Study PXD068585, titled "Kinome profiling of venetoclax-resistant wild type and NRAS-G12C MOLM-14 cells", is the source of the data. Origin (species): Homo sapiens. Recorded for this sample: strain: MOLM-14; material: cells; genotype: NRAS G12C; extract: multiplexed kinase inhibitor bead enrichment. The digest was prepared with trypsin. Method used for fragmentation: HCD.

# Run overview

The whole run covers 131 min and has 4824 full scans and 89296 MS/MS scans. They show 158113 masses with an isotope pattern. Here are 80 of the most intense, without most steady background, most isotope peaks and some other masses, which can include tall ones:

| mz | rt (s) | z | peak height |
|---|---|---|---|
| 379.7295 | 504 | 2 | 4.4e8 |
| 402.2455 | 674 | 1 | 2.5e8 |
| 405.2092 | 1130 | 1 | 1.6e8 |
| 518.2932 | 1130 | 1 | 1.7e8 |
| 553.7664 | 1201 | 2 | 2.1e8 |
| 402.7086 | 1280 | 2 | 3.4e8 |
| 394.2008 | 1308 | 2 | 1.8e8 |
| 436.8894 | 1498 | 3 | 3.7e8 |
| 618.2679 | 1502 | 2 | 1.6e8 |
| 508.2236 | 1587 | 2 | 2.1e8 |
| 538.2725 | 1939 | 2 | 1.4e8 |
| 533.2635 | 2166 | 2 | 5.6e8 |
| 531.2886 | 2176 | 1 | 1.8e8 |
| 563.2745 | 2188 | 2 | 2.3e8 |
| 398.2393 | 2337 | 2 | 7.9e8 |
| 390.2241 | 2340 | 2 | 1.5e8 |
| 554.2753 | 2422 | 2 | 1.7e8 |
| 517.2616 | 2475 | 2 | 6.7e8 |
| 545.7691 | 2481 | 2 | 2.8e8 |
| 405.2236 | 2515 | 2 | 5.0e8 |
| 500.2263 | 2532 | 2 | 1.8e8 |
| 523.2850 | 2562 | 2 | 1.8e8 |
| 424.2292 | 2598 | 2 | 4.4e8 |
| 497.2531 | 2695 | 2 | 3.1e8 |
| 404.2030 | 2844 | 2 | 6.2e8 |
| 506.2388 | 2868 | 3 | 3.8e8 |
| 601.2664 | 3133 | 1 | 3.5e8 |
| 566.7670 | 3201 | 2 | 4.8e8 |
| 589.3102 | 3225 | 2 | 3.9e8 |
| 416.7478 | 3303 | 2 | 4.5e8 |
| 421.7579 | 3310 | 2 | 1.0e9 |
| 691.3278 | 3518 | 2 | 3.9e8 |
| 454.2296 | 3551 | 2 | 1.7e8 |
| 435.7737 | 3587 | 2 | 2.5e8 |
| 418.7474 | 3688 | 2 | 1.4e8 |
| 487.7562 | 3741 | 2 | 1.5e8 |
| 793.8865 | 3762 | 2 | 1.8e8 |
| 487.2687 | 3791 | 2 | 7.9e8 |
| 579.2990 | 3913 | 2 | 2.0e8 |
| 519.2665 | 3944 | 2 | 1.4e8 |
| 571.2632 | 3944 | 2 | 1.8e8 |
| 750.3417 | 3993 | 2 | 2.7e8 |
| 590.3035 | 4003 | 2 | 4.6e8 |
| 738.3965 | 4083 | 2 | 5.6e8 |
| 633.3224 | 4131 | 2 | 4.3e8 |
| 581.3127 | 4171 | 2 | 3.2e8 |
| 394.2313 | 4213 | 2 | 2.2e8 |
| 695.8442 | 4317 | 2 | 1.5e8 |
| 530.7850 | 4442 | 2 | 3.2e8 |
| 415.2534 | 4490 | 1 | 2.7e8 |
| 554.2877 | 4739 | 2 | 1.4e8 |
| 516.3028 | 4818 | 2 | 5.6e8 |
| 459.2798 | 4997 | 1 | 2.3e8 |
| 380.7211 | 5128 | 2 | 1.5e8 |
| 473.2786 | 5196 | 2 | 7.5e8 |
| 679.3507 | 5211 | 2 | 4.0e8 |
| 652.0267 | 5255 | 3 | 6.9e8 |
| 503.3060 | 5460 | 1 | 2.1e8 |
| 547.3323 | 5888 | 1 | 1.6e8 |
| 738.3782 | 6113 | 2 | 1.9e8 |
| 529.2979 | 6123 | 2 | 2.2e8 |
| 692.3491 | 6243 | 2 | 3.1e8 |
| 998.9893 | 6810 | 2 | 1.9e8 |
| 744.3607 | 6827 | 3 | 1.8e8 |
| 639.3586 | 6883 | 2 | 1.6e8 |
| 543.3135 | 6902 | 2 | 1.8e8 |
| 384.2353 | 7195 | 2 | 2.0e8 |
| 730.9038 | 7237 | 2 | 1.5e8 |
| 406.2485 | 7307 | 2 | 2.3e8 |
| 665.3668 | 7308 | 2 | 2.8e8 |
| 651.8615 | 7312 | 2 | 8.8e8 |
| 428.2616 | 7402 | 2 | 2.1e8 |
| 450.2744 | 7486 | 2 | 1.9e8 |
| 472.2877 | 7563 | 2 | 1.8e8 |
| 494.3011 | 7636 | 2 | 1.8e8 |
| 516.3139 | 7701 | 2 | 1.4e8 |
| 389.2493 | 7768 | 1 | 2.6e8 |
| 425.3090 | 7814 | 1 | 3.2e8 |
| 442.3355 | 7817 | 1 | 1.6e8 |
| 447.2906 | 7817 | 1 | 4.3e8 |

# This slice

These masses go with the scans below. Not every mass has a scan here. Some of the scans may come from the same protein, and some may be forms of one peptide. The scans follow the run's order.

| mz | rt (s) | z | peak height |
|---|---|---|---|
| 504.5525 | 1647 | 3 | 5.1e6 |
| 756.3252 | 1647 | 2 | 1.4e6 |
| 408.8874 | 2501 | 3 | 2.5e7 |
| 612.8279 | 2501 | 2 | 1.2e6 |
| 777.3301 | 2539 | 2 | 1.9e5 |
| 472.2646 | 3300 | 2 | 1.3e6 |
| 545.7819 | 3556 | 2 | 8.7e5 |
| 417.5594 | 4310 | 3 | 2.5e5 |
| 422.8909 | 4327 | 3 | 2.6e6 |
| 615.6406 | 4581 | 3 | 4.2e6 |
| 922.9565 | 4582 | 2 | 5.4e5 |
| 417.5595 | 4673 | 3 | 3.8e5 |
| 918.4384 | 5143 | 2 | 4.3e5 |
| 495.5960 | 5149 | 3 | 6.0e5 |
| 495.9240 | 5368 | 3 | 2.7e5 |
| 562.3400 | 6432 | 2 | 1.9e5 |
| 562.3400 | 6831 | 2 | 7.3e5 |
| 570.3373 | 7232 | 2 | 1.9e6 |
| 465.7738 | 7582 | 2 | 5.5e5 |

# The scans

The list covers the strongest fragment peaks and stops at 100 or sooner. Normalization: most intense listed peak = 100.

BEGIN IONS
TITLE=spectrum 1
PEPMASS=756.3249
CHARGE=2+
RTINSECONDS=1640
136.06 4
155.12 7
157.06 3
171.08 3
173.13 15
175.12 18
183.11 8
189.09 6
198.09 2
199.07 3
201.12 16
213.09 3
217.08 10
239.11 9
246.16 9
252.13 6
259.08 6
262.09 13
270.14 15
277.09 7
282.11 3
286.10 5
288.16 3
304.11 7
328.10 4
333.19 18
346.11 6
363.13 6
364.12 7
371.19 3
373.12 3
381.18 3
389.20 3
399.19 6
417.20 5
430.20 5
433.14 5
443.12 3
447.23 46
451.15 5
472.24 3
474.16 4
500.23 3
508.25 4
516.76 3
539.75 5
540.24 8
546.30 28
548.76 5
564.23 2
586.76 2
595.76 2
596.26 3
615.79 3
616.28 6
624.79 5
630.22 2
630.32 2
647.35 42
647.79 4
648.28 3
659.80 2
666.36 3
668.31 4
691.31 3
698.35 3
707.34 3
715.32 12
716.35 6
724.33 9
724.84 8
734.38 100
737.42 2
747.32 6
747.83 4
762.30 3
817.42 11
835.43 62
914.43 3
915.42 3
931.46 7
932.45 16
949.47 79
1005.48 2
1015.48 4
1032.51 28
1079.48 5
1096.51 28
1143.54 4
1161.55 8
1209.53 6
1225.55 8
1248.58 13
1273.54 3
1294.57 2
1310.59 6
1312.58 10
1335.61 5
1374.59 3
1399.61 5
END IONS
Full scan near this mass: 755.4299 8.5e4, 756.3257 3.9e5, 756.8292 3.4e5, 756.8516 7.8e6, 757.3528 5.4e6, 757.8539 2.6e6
Ranking: {"HTDDEM[+15.9949]TGYVATR": "90%"}
Source protein: Mitogen-activated protein kinase 14 (MAPK14, Q16539)
What each peak is: 175.12 is y1, 666.36 is y6, 914.43 is y8, 1273.54 is y11, 1374.59 is y12, 239.11 is b2, 1209.53 is y11-64, 1310.59 is y12-64, 724.33 is p-64(2+), 747.32 is p-18(2+)
Apparently also in the isolation window: LSSEM[+15.9949]NTSTVNSAR, charge 2, m/z 756.85; its peaks: 201.12 is b2, 246.16 is y2, 288.16 is b3, 333.19 is y3, 417.20 is b4, 447.23 is y4, 546.30 is y5, 564.23 is b5, 647.35 is y6, 734.38 is y7, 835.43 is y8, 949.47 is y9, 1096.51 is y10, 1225.55 is y11, 1312.58 is y12, 1399.61 is y13

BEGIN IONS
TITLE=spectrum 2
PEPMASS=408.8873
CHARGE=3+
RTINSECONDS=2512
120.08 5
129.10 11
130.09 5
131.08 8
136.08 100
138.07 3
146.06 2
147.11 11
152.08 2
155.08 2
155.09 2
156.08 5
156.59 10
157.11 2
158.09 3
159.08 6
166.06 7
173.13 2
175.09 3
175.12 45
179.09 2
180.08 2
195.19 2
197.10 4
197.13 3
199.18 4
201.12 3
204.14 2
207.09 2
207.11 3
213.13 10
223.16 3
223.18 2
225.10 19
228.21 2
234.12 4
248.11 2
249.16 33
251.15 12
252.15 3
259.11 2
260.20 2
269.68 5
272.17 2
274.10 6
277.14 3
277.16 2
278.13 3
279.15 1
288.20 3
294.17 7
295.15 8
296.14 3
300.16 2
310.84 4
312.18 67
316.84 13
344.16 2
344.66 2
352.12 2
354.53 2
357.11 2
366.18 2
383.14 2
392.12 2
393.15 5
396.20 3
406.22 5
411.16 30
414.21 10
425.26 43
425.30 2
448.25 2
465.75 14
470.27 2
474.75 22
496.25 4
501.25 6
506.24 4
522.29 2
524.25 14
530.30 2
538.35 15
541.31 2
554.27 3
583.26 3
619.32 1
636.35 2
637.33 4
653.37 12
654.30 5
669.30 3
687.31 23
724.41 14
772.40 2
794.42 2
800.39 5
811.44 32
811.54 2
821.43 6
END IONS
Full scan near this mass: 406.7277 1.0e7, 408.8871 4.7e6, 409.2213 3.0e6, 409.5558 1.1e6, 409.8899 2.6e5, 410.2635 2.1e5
Ranking: {"YIHSADIIHR": "99%"}
Source protein: Mitogen-activated protein kinase 14 (MAPK14, Q16539)
What each peak is: 175.12 is y1, 312.18 is y2, 156.59 is y2(2+), 425.26 is y3, 213.13 is y3(2+), 538.35 is y4, 269.68 is y4(2+), 653.37 is y5, 724.41 is y6, 811.44 is y7, 406.22 is y7(2+), 474.75 is y8(2+), 316.84 is y8(3+), 354.53 is y9(3+), 277.16 is b2, 414.21 is b3, 501.25 is b4, 687.31 is b6, 344.16 is b6(2+), 800.39 is b7, 157.11 is y1-18, 158.09 is y1-17, 294.17 is y2-18, 295.15 is y2-17, 636.35 is y5-17, 465.75 is y8-18(2+), 522.29 is y9-18(2+), 396.20 is b3-18, 554.27 is b5-18, 669.30 is b6-18, 249.16 is a2, 772.40 is a7, 131.08 is SA-28 internal, 159.08 is SA internal, 197.10 is HS-28 internal, 207.09 is HS-18 internal, 223.16 is IH-28 internal, 225.10 is HS internal, 251.15 is IH internal, 274.10 is SAD internal, 278.13 is HSA-18 internal, 296.14 is HSA internal, 300.16 is ADI internal, 411.16 is HSAD internal, 136.08 is imm Y

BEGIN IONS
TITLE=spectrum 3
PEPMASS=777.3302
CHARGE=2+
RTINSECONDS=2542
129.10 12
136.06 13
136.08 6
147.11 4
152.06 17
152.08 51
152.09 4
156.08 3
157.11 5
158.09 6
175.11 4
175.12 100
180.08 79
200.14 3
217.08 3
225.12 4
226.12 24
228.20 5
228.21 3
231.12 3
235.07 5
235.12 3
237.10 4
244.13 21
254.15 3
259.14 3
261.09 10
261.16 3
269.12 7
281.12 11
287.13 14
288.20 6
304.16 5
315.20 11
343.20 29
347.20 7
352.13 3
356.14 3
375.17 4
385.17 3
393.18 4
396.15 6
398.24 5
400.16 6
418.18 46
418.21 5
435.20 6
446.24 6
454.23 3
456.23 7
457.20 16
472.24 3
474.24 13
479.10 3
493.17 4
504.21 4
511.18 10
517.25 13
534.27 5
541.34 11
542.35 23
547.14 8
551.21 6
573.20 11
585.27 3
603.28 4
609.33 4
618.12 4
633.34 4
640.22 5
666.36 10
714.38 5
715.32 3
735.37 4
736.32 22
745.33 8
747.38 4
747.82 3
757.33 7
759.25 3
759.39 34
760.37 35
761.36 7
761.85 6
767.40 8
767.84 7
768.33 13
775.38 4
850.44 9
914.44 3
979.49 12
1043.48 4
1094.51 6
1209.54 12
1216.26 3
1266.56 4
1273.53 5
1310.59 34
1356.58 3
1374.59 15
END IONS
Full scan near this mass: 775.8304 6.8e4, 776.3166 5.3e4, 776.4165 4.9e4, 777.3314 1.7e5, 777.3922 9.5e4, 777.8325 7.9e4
Relative to scan 1, the neutral mass is about 42.01 Da heavier. Recurring here: scan 1's y1, y6, y8, y11 and y12. Moved by the same mass: scan 1's b2 to 281.12.
Ranking: {"[+42.0106]-HTDDEM[+15.9949]TGYVATR": "90%"}
Source protein: Mitogen-activated protein kinase 14 (MAPK14, Q16539)
What each peak is: 175.12 is y1, 347.20 is y3, 609.33 is y5, 666.36 is y6, 767.40 is y7, 914.44 is y8, 1043.48 is y9, 1273.53 is y11, 1374.59 is y12, 180.08 is b1, 281.12 is b2, 396.15 is b3, 511.18 is b4, 640.22 is b5, 157.11 is y1-18, 158.09 is y1-17, 259.14 is y2-17, 850.44 is y8-64, 979.49 is y9-64, 1094.51 is y10-64, 1209.54 is y11-64, 1310.59 is y12-64, 1356.58 is y12-18, 493.17 is b4-18, 152.08 is a1, 745.33 is p-64(2+), 768.33 is p-18(2+), 136.08 is imm Y

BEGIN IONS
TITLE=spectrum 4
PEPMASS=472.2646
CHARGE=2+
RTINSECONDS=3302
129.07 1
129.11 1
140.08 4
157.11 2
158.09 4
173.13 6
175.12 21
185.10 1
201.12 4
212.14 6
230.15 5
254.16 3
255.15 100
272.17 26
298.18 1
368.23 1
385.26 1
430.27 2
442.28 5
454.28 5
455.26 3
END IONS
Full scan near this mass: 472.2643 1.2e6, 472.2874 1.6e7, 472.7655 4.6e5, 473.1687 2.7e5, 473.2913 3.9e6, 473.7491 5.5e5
Ranking: {"GADLNNIVK": "60%", "anything else": "40%"}
Source protein: Mitogen-activated protein kinase 14 (MAPK14, Q16539) (or a close relative), if the peptide is right
What each peak is: 129.07 is b2

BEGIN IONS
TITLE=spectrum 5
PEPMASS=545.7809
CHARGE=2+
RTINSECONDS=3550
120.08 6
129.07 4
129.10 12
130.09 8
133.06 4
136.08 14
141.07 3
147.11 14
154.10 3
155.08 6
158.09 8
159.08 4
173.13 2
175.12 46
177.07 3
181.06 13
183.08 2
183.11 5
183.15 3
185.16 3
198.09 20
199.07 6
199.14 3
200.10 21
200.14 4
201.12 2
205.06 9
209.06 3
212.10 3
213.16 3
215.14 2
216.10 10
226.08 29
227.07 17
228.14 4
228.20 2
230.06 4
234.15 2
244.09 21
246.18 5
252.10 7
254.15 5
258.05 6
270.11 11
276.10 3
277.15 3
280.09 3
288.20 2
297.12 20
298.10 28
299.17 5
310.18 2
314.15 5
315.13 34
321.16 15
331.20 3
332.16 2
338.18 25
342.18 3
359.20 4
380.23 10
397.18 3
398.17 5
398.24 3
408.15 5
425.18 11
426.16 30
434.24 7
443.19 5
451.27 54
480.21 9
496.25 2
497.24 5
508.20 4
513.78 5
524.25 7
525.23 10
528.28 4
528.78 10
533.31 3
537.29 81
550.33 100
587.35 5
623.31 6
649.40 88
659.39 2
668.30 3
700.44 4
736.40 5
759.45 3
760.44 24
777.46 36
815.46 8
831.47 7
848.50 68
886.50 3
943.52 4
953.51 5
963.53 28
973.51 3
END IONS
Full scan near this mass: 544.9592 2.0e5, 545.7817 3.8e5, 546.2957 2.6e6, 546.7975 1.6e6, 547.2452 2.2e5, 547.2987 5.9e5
Ranking: {"M[+15.9949]GADLNNIVK": "90%"}
Source protein: Mitogen-activated protein kinase 14 (MAPK14, Q16539) (or a close relative)
What each peak is: 147.11 is y1, 246.18 is y2, 587.35 is y5, 700.44 is y6, 815.46 is y7, 886.50 is y8, 943.52 is y9, 205.06 is b2, 276.10 is b3, 129.10 is y1-18, 130.09 is y1-17, 141.07 is b2-64, 212.10 is b3-64, 668.30 is b7-64, 177.07 is a2, 513.78 is p-64(2+)
Apparently also in the isolation window: QDAQVVLYR, charge 2, m/z 546.30; its peaks: 175.12 is y1, 244.09 is b2, 315.13 is b3, 338.18 is y2, 443.19 is b4, 451.27 is y3, 550.33 is y4, 649.40 is y5, 777.46 is y6, 848.50 is y7, 963.53 is y8

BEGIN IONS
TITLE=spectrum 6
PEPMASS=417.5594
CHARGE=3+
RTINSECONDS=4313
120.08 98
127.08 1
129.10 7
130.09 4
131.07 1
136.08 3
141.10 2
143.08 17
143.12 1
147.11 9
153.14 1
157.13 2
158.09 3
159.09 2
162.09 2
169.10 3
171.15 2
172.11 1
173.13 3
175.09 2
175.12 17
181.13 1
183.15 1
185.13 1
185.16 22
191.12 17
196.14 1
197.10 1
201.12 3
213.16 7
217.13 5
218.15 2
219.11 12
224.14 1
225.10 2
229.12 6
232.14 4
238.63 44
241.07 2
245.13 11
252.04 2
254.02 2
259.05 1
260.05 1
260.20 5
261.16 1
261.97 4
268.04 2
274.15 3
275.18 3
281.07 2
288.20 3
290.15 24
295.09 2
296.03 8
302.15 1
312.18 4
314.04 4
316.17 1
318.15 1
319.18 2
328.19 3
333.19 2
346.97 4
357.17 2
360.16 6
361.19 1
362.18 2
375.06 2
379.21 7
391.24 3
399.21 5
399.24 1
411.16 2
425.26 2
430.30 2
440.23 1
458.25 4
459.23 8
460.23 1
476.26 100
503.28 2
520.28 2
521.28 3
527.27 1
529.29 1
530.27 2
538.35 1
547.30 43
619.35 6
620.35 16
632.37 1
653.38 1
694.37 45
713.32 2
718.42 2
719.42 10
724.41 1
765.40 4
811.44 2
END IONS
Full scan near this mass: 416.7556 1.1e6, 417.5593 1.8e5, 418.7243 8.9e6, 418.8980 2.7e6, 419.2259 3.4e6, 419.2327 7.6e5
Ranking: no reliable match

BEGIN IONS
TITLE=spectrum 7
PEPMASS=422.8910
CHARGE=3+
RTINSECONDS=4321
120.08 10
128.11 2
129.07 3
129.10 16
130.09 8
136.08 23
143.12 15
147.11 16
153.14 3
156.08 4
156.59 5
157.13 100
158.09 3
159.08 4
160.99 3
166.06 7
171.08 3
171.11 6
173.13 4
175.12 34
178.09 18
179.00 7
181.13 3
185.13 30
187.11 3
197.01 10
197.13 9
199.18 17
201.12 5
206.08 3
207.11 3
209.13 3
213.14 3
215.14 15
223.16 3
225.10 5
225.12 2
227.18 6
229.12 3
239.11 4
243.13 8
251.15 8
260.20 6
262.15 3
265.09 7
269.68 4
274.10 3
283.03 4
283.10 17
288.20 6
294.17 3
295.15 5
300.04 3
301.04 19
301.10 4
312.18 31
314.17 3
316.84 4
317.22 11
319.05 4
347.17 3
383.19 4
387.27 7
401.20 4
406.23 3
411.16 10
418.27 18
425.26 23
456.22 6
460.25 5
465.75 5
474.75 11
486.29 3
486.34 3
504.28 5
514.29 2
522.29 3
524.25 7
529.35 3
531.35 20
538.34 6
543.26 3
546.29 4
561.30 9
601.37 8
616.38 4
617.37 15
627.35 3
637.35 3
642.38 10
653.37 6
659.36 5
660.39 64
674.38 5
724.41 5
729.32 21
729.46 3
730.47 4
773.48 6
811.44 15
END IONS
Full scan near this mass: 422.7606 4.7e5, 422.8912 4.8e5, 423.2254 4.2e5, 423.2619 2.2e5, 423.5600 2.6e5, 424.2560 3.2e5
Relative to scan 2, this peptide measures about 42.01 Da heavier. Recurring here: that scan's y4, y4(2+), y5, y6, y7, y7(2+), y8(2+) and y8(3+). Moved by the same mass: that scan's b3 to 456.22, b4 to 543.26, b6 to 729.32.
Ranking: {"[+42.0106]-YIHSADIIHR": "85%", "anything else": "15%"}
Source protein: Mitogen-activated protein kinase 14 (MAPK14, Q16539)
What each peak is: 175.12 is y1, 312.18 is y2, 156.59 is y2(2+), 425.26 is y3, 213.14 is y3(2+), 538.34 is y4, 269.68 is y4(2+), 653.37 is y5, 724.41 is y6, 811.44 is y7, 406.23 is y7(2+), 474.75 is y8(2+), 316.84 is y8(3+), 206.08 is b1, 456.22 is b3, 543.26 is b4, 729.32 is b6, 158.09 is y1-17, 294.17 is y2-18, 295.15 is y2-17, 465.75 is y8-18(2+), 522.29 is y9-18(2+), 178.09 is a1, 274.10 is SAD internal, 411.16 is HSAD internal, 136.08 is imm Y

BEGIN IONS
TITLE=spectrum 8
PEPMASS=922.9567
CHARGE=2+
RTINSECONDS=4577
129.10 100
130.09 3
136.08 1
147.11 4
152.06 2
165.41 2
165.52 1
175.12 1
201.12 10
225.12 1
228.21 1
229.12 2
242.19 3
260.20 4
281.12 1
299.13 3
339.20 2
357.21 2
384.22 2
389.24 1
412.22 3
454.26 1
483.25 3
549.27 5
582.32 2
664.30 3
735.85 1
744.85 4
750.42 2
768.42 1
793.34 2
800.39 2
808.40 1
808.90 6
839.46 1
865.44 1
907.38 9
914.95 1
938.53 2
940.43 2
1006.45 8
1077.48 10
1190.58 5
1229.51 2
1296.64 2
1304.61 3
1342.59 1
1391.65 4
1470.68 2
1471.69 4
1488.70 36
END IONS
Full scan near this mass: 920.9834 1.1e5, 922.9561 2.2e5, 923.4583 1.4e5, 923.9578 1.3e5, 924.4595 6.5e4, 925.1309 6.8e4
Ranking: {"DLKPSNLAVNEDC[+57.0215]ELK": "99%"}
Source protein: Mitogen-activated protein kinase 14 (MAPK14, Q16539)
What each peak is: 147.11 is y1, 260.20 is y2, 389.24 is y3, 549.27 is y4, 664.30 is y5, 793.34 is y6, 907.38 is y7, 1006.45 is y8, 1077.48 is y9, 1190.58 is y10, 1304.61 is y11, 1391.65 is y12, 1488.70 is y13, 744.85 is y13(2+), 808.90 is y14(2+), 865.44 is y15(2+), 229.12 is b2, 357.21 is b3, 454.26 is b4, 768.42 is b7, 839.46 is b8, 938.53 is b9, 1296.64 is b12, 129.10 is y1-18, 130.09 is y1-17, 242.19 is y2-18, 1470.68 is y13-18, 735.85 is y13-18(2+), 800.39 is y14-17(2+), 339.20 is b3-18, 201.12 is a2, 281.12 is PSN-18 internal, 299.13 is PSN internal, 412.22 is PSNL internal, 483.25 is PSNLA internal, 582.32 is PSNLAV internal

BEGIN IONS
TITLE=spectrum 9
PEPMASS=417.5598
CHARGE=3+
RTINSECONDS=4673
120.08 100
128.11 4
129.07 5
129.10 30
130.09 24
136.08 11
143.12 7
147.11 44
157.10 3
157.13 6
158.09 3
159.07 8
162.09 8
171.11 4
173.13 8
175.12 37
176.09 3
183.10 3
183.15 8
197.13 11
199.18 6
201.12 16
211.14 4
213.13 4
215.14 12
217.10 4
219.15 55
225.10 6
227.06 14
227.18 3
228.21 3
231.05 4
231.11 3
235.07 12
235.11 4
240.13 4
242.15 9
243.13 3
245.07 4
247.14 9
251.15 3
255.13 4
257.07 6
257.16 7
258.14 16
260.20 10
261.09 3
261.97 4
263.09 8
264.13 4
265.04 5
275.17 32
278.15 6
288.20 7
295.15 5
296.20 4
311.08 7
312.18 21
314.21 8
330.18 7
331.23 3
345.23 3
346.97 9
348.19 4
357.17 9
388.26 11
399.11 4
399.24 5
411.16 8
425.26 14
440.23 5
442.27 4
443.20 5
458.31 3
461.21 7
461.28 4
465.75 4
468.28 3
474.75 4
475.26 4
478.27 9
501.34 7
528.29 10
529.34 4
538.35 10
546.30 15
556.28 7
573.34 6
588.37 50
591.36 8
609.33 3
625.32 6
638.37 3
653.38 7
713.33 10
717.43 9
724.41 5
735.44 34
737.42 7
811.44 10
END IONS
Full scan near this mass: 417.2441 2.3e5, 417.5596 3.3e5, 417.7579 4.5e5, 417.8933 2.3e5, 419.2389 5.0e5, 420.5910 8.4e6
Against scan 2, this peptide measures about 26.02 Da heavier. The peaks in common include that scan's y2, y3, y3(2+), y4, y5, y6, y7 and y8(2+). Moved by the same mass, divided by the ion's charge: that scan's b3 to 440.23, b6 to 713.33, b6(2+) to 357.17.
Ranking: {"[+26.0157]-YIHSADIIHR": "75%", "anything else": "25%"}
Source protein: Mitogen-activated protein kinase 14 (MAPK14, Q16539), if the peptide is right
What each peak is: 175.12 is y1, 312.18 is y2, 425.26 is y3, 213.13 is y3(2+), 538.35 is y4, 653.38 is y5, 724.41 is y6, 811.44 is y7, 474.75 is y8(2+), 440.23 is b3, 264.13 is b4(2+), 713.33 is b6, 357.17 is b6(2+), 158.09 is y1-17, 295.15 is y2-17, 465.75 is y8-18(2+), 255.13 is b4-18(2+), 162.09 is a1, 275.17 is a2, 411.16 is HSAD internal, 136.08 is imm Y, 475.26 is y8(2+) iso1

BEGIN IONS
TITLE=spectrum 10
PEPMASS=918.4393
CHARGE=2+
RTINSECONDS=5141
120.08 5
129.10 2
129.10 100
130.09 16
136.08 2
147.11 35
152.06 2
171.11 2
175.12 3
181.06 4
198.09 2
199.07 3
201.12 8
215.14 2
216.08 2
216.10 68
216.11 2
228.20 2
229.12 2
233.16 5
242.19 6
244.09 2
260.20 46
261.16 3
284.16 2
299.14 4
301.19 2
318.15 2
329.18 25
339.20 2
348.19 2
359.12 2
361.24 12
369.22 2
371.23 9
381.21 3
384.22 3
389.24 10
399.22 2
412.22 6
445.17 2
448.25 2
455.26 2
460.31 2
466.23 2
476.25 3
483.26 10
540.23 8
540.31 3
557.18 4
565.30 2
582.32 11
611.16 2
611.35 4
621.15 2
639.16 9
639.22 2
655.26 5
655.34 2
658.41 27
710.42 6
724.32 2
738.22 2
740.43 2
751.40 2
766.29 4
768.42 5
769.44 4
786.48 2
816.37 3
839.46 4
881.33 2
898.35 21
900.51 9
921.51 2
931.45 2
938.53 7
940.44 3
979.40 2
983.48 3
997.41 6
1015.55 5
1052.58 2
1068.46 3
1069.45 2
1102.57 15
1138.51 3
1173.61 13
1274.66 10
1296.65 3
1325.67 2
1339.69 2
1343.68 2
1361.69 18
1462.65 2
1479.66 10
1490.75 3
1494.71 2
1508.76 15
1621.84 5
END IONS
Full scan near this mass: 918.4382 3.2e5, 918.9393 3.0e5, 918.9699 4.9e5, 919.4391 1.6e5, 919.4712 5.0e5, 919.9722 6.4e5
Compared with scan 8, the neutral mass is about 9.03 Da lighter. Shared peaks include that scan's b2, b7, b8, b9, b12, y1, y2 and y3. Shifted by that mass: that scan's y4 to 540.23, y5 to 655.26, y7 to 898.35, y8 to 997.41, y9 to 1068.46.
Ranking: {"DLKPSNLAVNEDC[+47.9847]ELK": "90%"}
Source protein: Mitogen-activated protein kinase 14 (MAPK14, Q16539)
What each peak is: 147.11 is y1, 260.20 is y2, 389.24 is y3, 540.23 is y4, 655.26 is y5, 898.35 is y7, 997.41 is y8, 1068.46 is y9, 1479.66 is y13, 229.12 is b2, 655.34 is b6, 768.42 is b7, 839.46 is b8, 938.53 is b9, 1052.58 is b10, 1296.65 is b12, 724.32 is b13(2+), 129.10 is y1-18, 130.09 is y1-17, 242.19 is y2-18, 371.23 is y3-18, 766.29 is y6-18, 881.33 is y7-17, 979.40 is y8-18, 1462.65 is y13-17, 339.20 is b3-18, 751.40 is b7-17, 201.12 is a2, 740.43 is a7, 299.14 is PSN internal, 359.12 is NED internal, 412.22 is PSNL internal, 483.26 is PSNLA internal, 582.32 is PSNLAV internal

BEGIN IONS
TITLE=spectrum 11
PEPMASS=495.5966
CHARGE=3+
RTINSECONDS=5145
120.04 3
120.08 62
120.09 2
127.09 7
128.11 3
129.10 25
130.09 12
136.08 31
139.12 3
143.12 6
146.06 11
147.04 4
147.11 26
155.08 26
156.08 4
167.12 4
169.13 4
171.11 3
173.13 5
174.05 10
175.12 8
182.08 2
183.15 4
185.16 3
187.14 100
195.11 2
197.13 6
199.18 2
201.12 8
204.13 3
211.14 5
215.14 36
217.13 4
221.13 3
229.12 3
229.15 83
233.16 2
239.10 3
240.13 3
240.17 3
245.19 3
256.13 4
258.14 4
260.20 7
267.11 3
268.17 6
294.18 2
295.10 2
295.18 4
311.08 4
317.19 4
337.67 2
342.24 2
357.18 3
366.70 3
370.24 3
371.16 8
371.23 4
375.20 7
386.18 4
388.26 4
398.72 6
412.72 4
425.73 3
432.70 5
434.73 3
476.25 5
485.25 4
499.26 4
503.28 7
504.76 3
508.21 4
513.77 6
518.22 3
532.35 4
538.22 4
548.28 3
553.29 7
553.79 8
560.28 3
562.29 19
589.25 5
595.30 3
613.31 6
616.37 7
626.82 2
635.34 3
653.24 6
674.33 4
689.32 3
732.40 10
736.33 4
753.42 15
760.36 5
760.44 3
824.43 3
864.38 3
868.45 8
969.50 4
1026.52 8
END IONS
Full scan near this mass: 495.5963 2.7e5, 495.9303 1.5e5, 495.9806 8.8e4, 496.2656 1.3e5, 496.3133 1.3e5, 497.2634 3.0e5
Ranking: {"TLFPGTDHIDQLK": "99%"}
Source protein: Mitogen-activated protein kinase 14 (MAPK14, Q16539)
What each peak is: 147.11 is y1, 260.20 is y2, 388.26 is y3, 503.28 is y4, 616.37 is y5, 753.42 is y6, 868.45 is y7, 434.73 is y7(2+), 969.50 is y8, 485.25 is y8(2+), 1026.52 is y9, 513.77 is y9(2+), 562.29 is y10(2+), 375.20 is y10(3+), 215.14 is b2, 129.10 is y1-18, 130.09 is y1-17, 370.24 is y3-18, 371.23 is y3-17, 425.73 is y7-18(2+), 476.25 is y8-18(2+), 504.76 is y9-18(2+), 553.29 is y10-18(2+), 553.79 is y10-17(2+), 626.82 is y11-18(2+), 197.13 is b2-18, 187.14 is a2, 127.09 is PG-28 internal, 155.08 is PG internal, 201.12 is ID-28 internal, 229.12 is ID internal, 256.13 is PGT internal, 357.18 is IDQ internal, 371.16 is PGTD internal, 508.21 is PGTDH internal, 120.08 is imm F

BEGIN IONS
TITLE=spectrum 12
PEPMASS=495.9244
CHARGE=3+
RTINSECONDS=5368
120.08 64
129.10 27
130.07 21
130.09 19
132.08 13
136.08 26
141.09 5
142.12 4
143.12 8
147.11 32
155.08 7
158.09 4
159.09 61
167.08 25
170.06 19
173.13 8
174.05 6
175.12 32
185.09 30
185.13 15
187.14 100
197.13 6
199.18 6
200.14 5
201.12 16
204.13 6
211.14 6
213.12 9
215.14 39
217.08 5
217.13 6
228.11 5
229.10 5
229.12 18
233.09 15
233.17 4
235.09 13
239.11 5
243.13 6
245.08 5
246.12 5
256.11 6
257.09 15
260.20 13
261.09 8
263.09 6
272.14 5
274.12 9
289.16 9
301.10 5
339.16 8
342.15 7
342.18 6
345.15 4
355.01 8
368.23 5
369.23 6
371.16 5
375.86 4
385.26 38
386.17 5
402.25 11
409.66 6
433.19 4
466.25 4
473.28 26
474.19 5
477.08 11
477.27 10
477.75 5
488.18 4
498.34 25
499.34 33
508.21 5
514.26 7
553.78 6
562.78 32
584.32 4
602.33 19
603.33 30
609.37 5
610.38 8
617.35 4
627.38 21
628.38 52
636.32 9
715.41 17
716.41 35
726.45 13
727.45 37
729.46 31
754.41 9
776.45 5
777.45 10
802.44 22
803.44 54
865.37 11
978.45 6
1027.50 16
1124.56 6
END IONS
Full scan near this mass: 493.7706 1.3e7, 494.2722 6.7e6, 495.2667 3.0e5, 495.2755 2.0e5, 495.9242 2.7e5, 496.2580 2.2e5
Relative to scan 11, the neutral mass is about 0.98 Da heavier. Shared peaks include scan 11's b2, y1 and y2. Shifted by that mass, divided by the ion's charge: that scan's y5 to 617.35, y6 to 754.41, y9 to 1027.50, y9(2+) to 514.26, y10(2+) to 562.78.
Ranking: {"TLFPGTDHIDQ[+0.9840]LK": "95%"}
Source protein: Mitogen-activated protein kinase 14 (MAPK14, Q16539)
What each peak is: 147.11 is y1, 260.20 is y2, 617.35 is y5, 754.41 is y6, 1027.50 is y9, 514.26 is y9(2+), 1124.56 is y10, 562.78 is y10(2+), 636.32 is y11(2+), 215.14 is b2, 129.10 is y1-18, 130.09 is y1-17, 553.78 is y10-18(2+), 197.13 is b2-18, 187.14 is a2, 371.16 is PGTD internal, 508.21 is PGTDH internal, 120.08 is imm F

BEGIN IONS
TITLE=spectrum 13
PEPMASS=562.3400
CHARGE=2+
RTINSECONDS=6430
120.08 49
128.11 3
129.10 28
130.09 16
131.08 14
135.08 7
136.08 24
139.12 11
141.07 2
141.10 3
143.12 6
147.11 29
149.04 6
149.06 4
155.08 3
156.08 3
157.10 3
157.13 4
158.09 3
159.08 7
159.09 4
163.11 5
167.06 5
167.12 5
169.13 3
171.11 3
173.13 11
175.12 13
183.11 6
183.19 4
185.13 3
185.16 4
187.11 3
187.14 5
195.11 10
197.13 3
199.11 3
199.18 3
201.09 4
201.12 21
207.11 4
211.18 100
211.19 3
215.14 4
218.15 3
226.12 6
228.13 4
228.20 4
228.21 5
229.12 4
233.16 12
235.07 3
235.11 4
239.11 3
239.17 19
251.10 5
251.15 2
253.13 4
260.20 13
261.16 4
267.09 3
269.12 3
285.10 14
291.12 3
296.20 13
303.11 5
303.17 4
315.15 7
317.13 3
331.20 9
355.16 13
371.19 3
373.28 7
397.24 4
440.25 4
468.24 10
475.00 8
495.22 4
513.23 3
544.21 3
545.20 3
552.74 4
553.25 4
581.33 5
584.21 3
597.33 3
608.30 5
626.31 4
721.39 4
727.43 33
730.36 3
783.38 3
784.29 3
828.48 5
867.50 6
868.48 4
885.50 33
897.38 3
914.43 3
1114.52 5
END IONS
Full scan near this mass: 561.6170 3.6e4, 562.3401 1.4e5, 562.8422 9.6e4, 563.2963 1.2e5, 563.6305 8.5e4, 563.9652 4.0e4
Ranking: {"[+26.0157]-LVGTPGAELLK": "85%", "anything else": "15%"}
Source protein: Mitogen-activated protein kinase 14 (MAPK14, Q16539)
What each peak is: 147.11 is y1, 260.20 is y2, 373.28 is y3, 727.43 is y7, 828.48 is y8, 885.50 is y9, 239.17 is b2, 296.20 is b3, 397.24 is b4, 129.10 is y1-18, 130.09 is y1-17, 867.50 is y9-18, 868.48 is y9-17, 211.18 is a2, 226.12 is PGA internal, 355.16 is PGAE internal, 371.19 is GAEL internal, 468.24 is PGAEL internal, 581.33 is PGAELL internal

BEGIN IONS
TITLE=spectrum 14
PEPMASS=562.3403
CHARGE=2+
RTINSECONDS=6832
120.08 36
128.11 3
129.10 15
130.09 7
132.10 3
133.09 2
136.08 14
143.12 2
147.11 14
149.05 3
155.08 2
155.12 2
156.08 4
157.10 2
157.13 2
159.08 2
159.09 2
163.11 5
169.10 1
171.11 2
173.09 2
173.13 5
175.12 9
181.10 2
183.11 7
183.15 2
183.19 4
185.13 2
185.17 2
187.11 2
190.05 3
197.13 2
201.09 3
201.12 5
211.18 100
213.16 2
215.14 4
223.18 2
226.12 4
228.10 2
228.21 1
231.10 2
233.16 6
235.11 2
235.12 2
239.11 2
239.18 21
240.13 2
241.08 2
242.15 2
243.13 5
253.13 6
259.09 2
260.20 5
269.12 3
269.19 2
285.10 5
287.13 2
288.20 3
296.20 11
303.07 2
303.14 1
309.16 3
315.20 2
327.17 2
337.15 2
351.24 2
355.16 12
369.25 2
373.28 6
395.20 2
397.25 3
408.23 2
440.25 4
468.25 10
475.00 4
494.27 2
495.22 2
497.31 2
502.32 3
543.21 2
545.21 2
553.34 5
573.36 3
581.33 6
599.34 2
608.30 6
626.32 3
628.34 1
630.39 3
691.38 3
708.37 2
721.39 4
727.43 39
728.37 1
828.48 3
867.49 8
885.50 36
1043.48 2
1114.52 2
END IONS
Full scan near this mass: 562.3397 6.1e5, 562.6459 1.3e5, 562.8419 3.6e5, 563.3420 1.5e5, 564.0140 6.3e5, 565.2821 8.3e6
The same precursor as scan 13, but 7 min later. Recurring here: that scan's b3, b4, y1, y2, y3, y7, y8 and y9.
Ranking: {"[+26.0157]-LVGTPGAELLK": "80%", "anything else": "20%"}
Source protein: Mitogen-activated protein kinase 14 (MAPK14, Q16539), if the peptide is right
What each peak is: 147.11 is y1, 260.20 is y2, 373.28 is y3, 502.32 is y4, 573.36 is y5, 630.39 is y6, 727.43 is y7, 828.48 is y8, 885.50 is y9, 239.18 is b2, 296.20 is b3, 397.25 is b4, 129.10 is y1-18, 130.09 is y1-17, 867.49 is y9-18, 211.18 is a2, 369.25 is a4, 553.34 is p-18(2+), 155.08 is PG internal, 157.10 is VG internal, 159.08 is GT internal, 173.09 is AE-28 internal, 201.09 is AE internal, 215.14 is EL-28 internal, 226.12 is PGA internal, 243.13 is EL internal, 327.17 is TPGA internal, 355.16 is PGAE internal, 468.25 is PGAEL internal, 581.33 is PGAELL internal

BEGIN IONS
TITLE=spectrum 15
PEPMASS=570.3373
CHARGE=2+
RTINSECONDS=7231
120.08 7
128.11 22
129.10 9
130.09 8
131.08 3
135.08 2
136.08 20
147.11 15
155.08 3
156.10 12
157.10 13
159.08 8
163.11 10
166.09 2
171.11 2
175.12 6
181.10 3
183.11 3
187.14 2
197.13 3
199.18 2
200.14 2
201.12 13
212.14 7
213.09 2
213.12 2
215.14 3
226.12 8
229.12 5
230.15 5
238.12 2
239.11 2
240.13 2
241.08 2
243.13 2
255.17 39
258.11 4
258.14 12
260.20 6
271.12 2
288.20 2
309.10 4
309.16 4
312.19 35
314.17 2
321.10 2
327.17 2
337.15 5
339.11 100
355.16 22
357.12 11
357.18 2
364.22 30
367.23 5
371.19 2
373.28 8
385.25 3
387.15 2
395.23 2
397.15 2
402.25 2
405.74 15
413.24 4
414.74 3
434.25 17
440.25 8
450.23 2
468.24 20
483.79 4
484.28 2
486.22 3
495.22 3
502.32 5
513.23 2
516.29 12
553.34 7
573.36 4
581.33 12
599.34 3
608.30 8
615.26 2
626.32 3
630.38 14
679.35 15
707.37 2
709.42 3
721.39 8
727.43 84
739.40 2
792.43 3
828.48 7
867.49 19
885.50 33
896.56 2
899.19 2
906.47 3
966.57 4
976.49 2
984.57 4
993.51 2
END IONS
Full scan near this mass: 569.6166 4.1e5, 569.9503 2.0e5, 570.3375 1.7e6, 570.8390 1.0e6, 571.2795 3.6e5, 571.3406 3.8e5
Compared with scan 13, the neutral mass is about 15.99 Da heavier. Recurring here: that scan's y1, y2, y3, y7, y8 and y9. Shifted by that mass: scan 13's b2 to 255.17, b3 to 312.19, b4 to 413.24.
Ranking: {"[+42.0106]-LVGTPGAELLK": "85%", "anything else": "15%"}
Source protein: Mitogen-activated protein kinase 14 (MAPK14, Q16539)
What each peak is: 147.11 is y1, 260.20 is y2, 373.28 is y3, 502.32 is y4, 573.36 is y5, 630.38 is y6, 727.43 is y7, 364.22 is y7(2+), 828.48 is y8, 414.74 is y8(2+), 885.50 is y9, 984.57 is y10, 156.10 is b1, 255.17 is b2, 312.19 is b3, 413.24 is b4, 129.10 is y1-18, 130.09 is y1-17, 709.42 is y7-18, 405.74 is y8-18(2+), 867.49 is y9-18, 434.25 is y9-18(2+), 966.57 is y10-18, 483.79 is y10-18(2+), 484.28 is y10-17(2+), 395.23 is b4-18, 128.11 is a1, 385.25 is a4, 131.08 is GT-28 internal, 155.08 is PG internal, 157.10 is VG internal, 159.08 is GT internal, 215.14 is EL-28 internal, 226.12 is PGA internal, 240.13 is VGT-18 internal, 243.13 is EL internal, 258.11 is GAE internal, 258.14 is VGT internal, 314.17 is AEL internal, 327.17 is TPGA internal, 355.16 is PGAE internal, 371.19 is GAEL internal, 468.24 is PGAEL internal, 581.33 is PGAELL internal

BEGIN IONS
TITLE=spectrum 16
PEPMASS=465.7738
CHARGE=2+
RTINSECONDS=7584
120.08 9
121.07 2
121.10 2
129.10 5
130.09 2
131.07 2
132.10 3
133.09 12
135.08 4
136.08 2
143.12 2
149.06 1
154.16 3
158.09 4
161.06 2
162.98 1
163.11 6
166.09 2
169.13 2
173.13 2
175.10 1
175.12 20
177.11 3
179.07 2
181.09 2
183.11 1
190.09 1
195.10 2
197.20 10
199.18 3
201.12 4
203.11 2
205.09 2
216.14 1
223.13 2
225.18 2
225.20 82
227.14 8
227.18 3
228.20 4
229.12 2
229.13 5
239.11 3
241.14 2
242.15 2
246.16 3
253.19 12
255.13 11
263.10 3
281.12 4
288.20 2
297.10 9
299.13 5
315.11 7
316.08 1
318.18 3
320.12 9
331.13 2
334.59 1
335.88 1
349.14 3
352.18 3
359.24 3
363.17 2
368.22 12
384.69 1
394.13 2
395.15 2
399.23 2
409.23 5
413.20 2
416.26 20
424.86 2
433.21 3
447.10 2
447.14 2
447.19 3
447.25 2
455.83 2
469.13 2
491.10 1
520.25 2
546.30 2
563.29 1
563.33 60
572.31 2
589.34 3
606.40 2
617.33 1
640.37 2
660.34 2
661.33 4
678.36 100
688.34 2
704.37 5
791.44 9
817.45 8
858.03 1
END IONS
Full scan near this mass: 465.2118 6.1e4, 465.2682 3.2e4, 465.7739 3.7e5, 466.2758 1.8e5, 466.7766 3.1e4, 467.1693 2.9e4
Ranking: {"[+26.0157]-ILDFGLAR": "85%", "anything else": "15%"}
Source protein: Mitogen-activated protein kinase 14 (MAPK14, Q16539) (or a close relative)
What each peak is: 175.12 is y1, 246.16 is y2, 359.24 is y3, 416.26 is y4, 563.33 is y5, 678.36 is y6, 791.44 is y7, 253.19 is b2, 368.22 is b3, 572.31 is b5, 158.09 is y1-17, 229.13 is y2-17, 399.23 is y4-17, 546.30 is y5-17, 660.34 is y6-18, 661.33 is y6-17, 225.20 is a2, 201.12 is LD-28 internal, 229.12 is LD internal, 242.15 is GLA internal, 263.10 is DF internal, 318.18 is FGL internal, 320.12 is DFG internal, 433.21 is LDFG internal, 120.08 is imm F

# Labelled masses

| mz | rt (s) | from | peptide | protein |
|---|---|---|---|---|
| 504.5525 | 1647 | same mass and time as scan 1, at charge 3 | HTDDEM[+15.9949]TGYVATR | MAPK14 |
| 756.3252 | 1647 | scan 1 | HTDDEM[+15.9949]TGYVATR | MAPK14 |
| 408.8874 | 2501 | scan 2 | YIHSADIIHR | MAPK14 |
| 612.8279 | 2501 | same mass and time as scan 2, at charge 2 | YIHSADIIHR | MAPK14 |
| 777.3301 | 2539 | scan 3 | [+42.0106]-HTDDEM[+15.9949]TGYVATR | MAPK14 |
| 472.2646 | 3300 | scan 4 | GADLNNIVK (uncertain) | MAPK14 (or a close relative), if the peptide is right |
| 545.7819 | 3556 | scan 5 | M[+15.9949]GADLNNIVK | MAPK14 (or a close relative) |
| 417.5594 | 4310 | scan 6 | no label | - |
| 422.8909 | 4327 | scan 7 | [+42.0106]-YIHSADIIHR | MAPK14 |
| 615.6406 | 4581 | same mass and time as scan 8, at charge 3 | DLKPSNLAVNEDC[+57.0215]ELK | MAPK14 |
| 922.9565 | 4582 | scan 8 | DLKPSNLAVNEDC[+57.0215]ELK | MAPK14 |
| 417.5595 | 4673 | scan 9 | [+26.0157]-YIHSADIIHR (uncertain) | MAPK14, if the peptide is right |
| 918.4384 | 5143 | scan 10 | DLKPSNLAVNEDC[+47.9847]ELK | MAPK14 |
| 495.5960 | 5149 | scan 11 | TLFPGTDHIDQLK | MAPK14 |
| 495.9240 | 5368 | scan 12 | TLFPGTDHIDQ[+0.9840]LK | MAPK14 |
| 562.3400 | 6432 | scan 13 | [+26.0157]-LVGTPGAELLK | MAPK14 |
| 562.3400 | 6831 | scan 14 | [+26.0157]-LVGTPGAELLK (uncertain) | MAPK14, if the peptide is right |
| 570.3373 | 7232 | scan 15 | [+42.0106]-LVGTPGAELLK | MAPK14 |
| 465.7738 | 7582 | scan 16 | [+26.0157]-ILDFGLAR | MAPK14 (or a close relative) |

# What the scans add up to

- Scans 1, 2, 3, 5, 7, 8, 10, 11, 12, 13, 15 and 16: 7 peptides of Mitogen-activated protein kinase 14 (MAPK14, Q16539). These scans cover residues 109-118, 140-186, 221-233 and 238-248 of its 360 residues. 2 of the peptides could also come from a close relative. Scans 4, 9 and 14 may belong here too.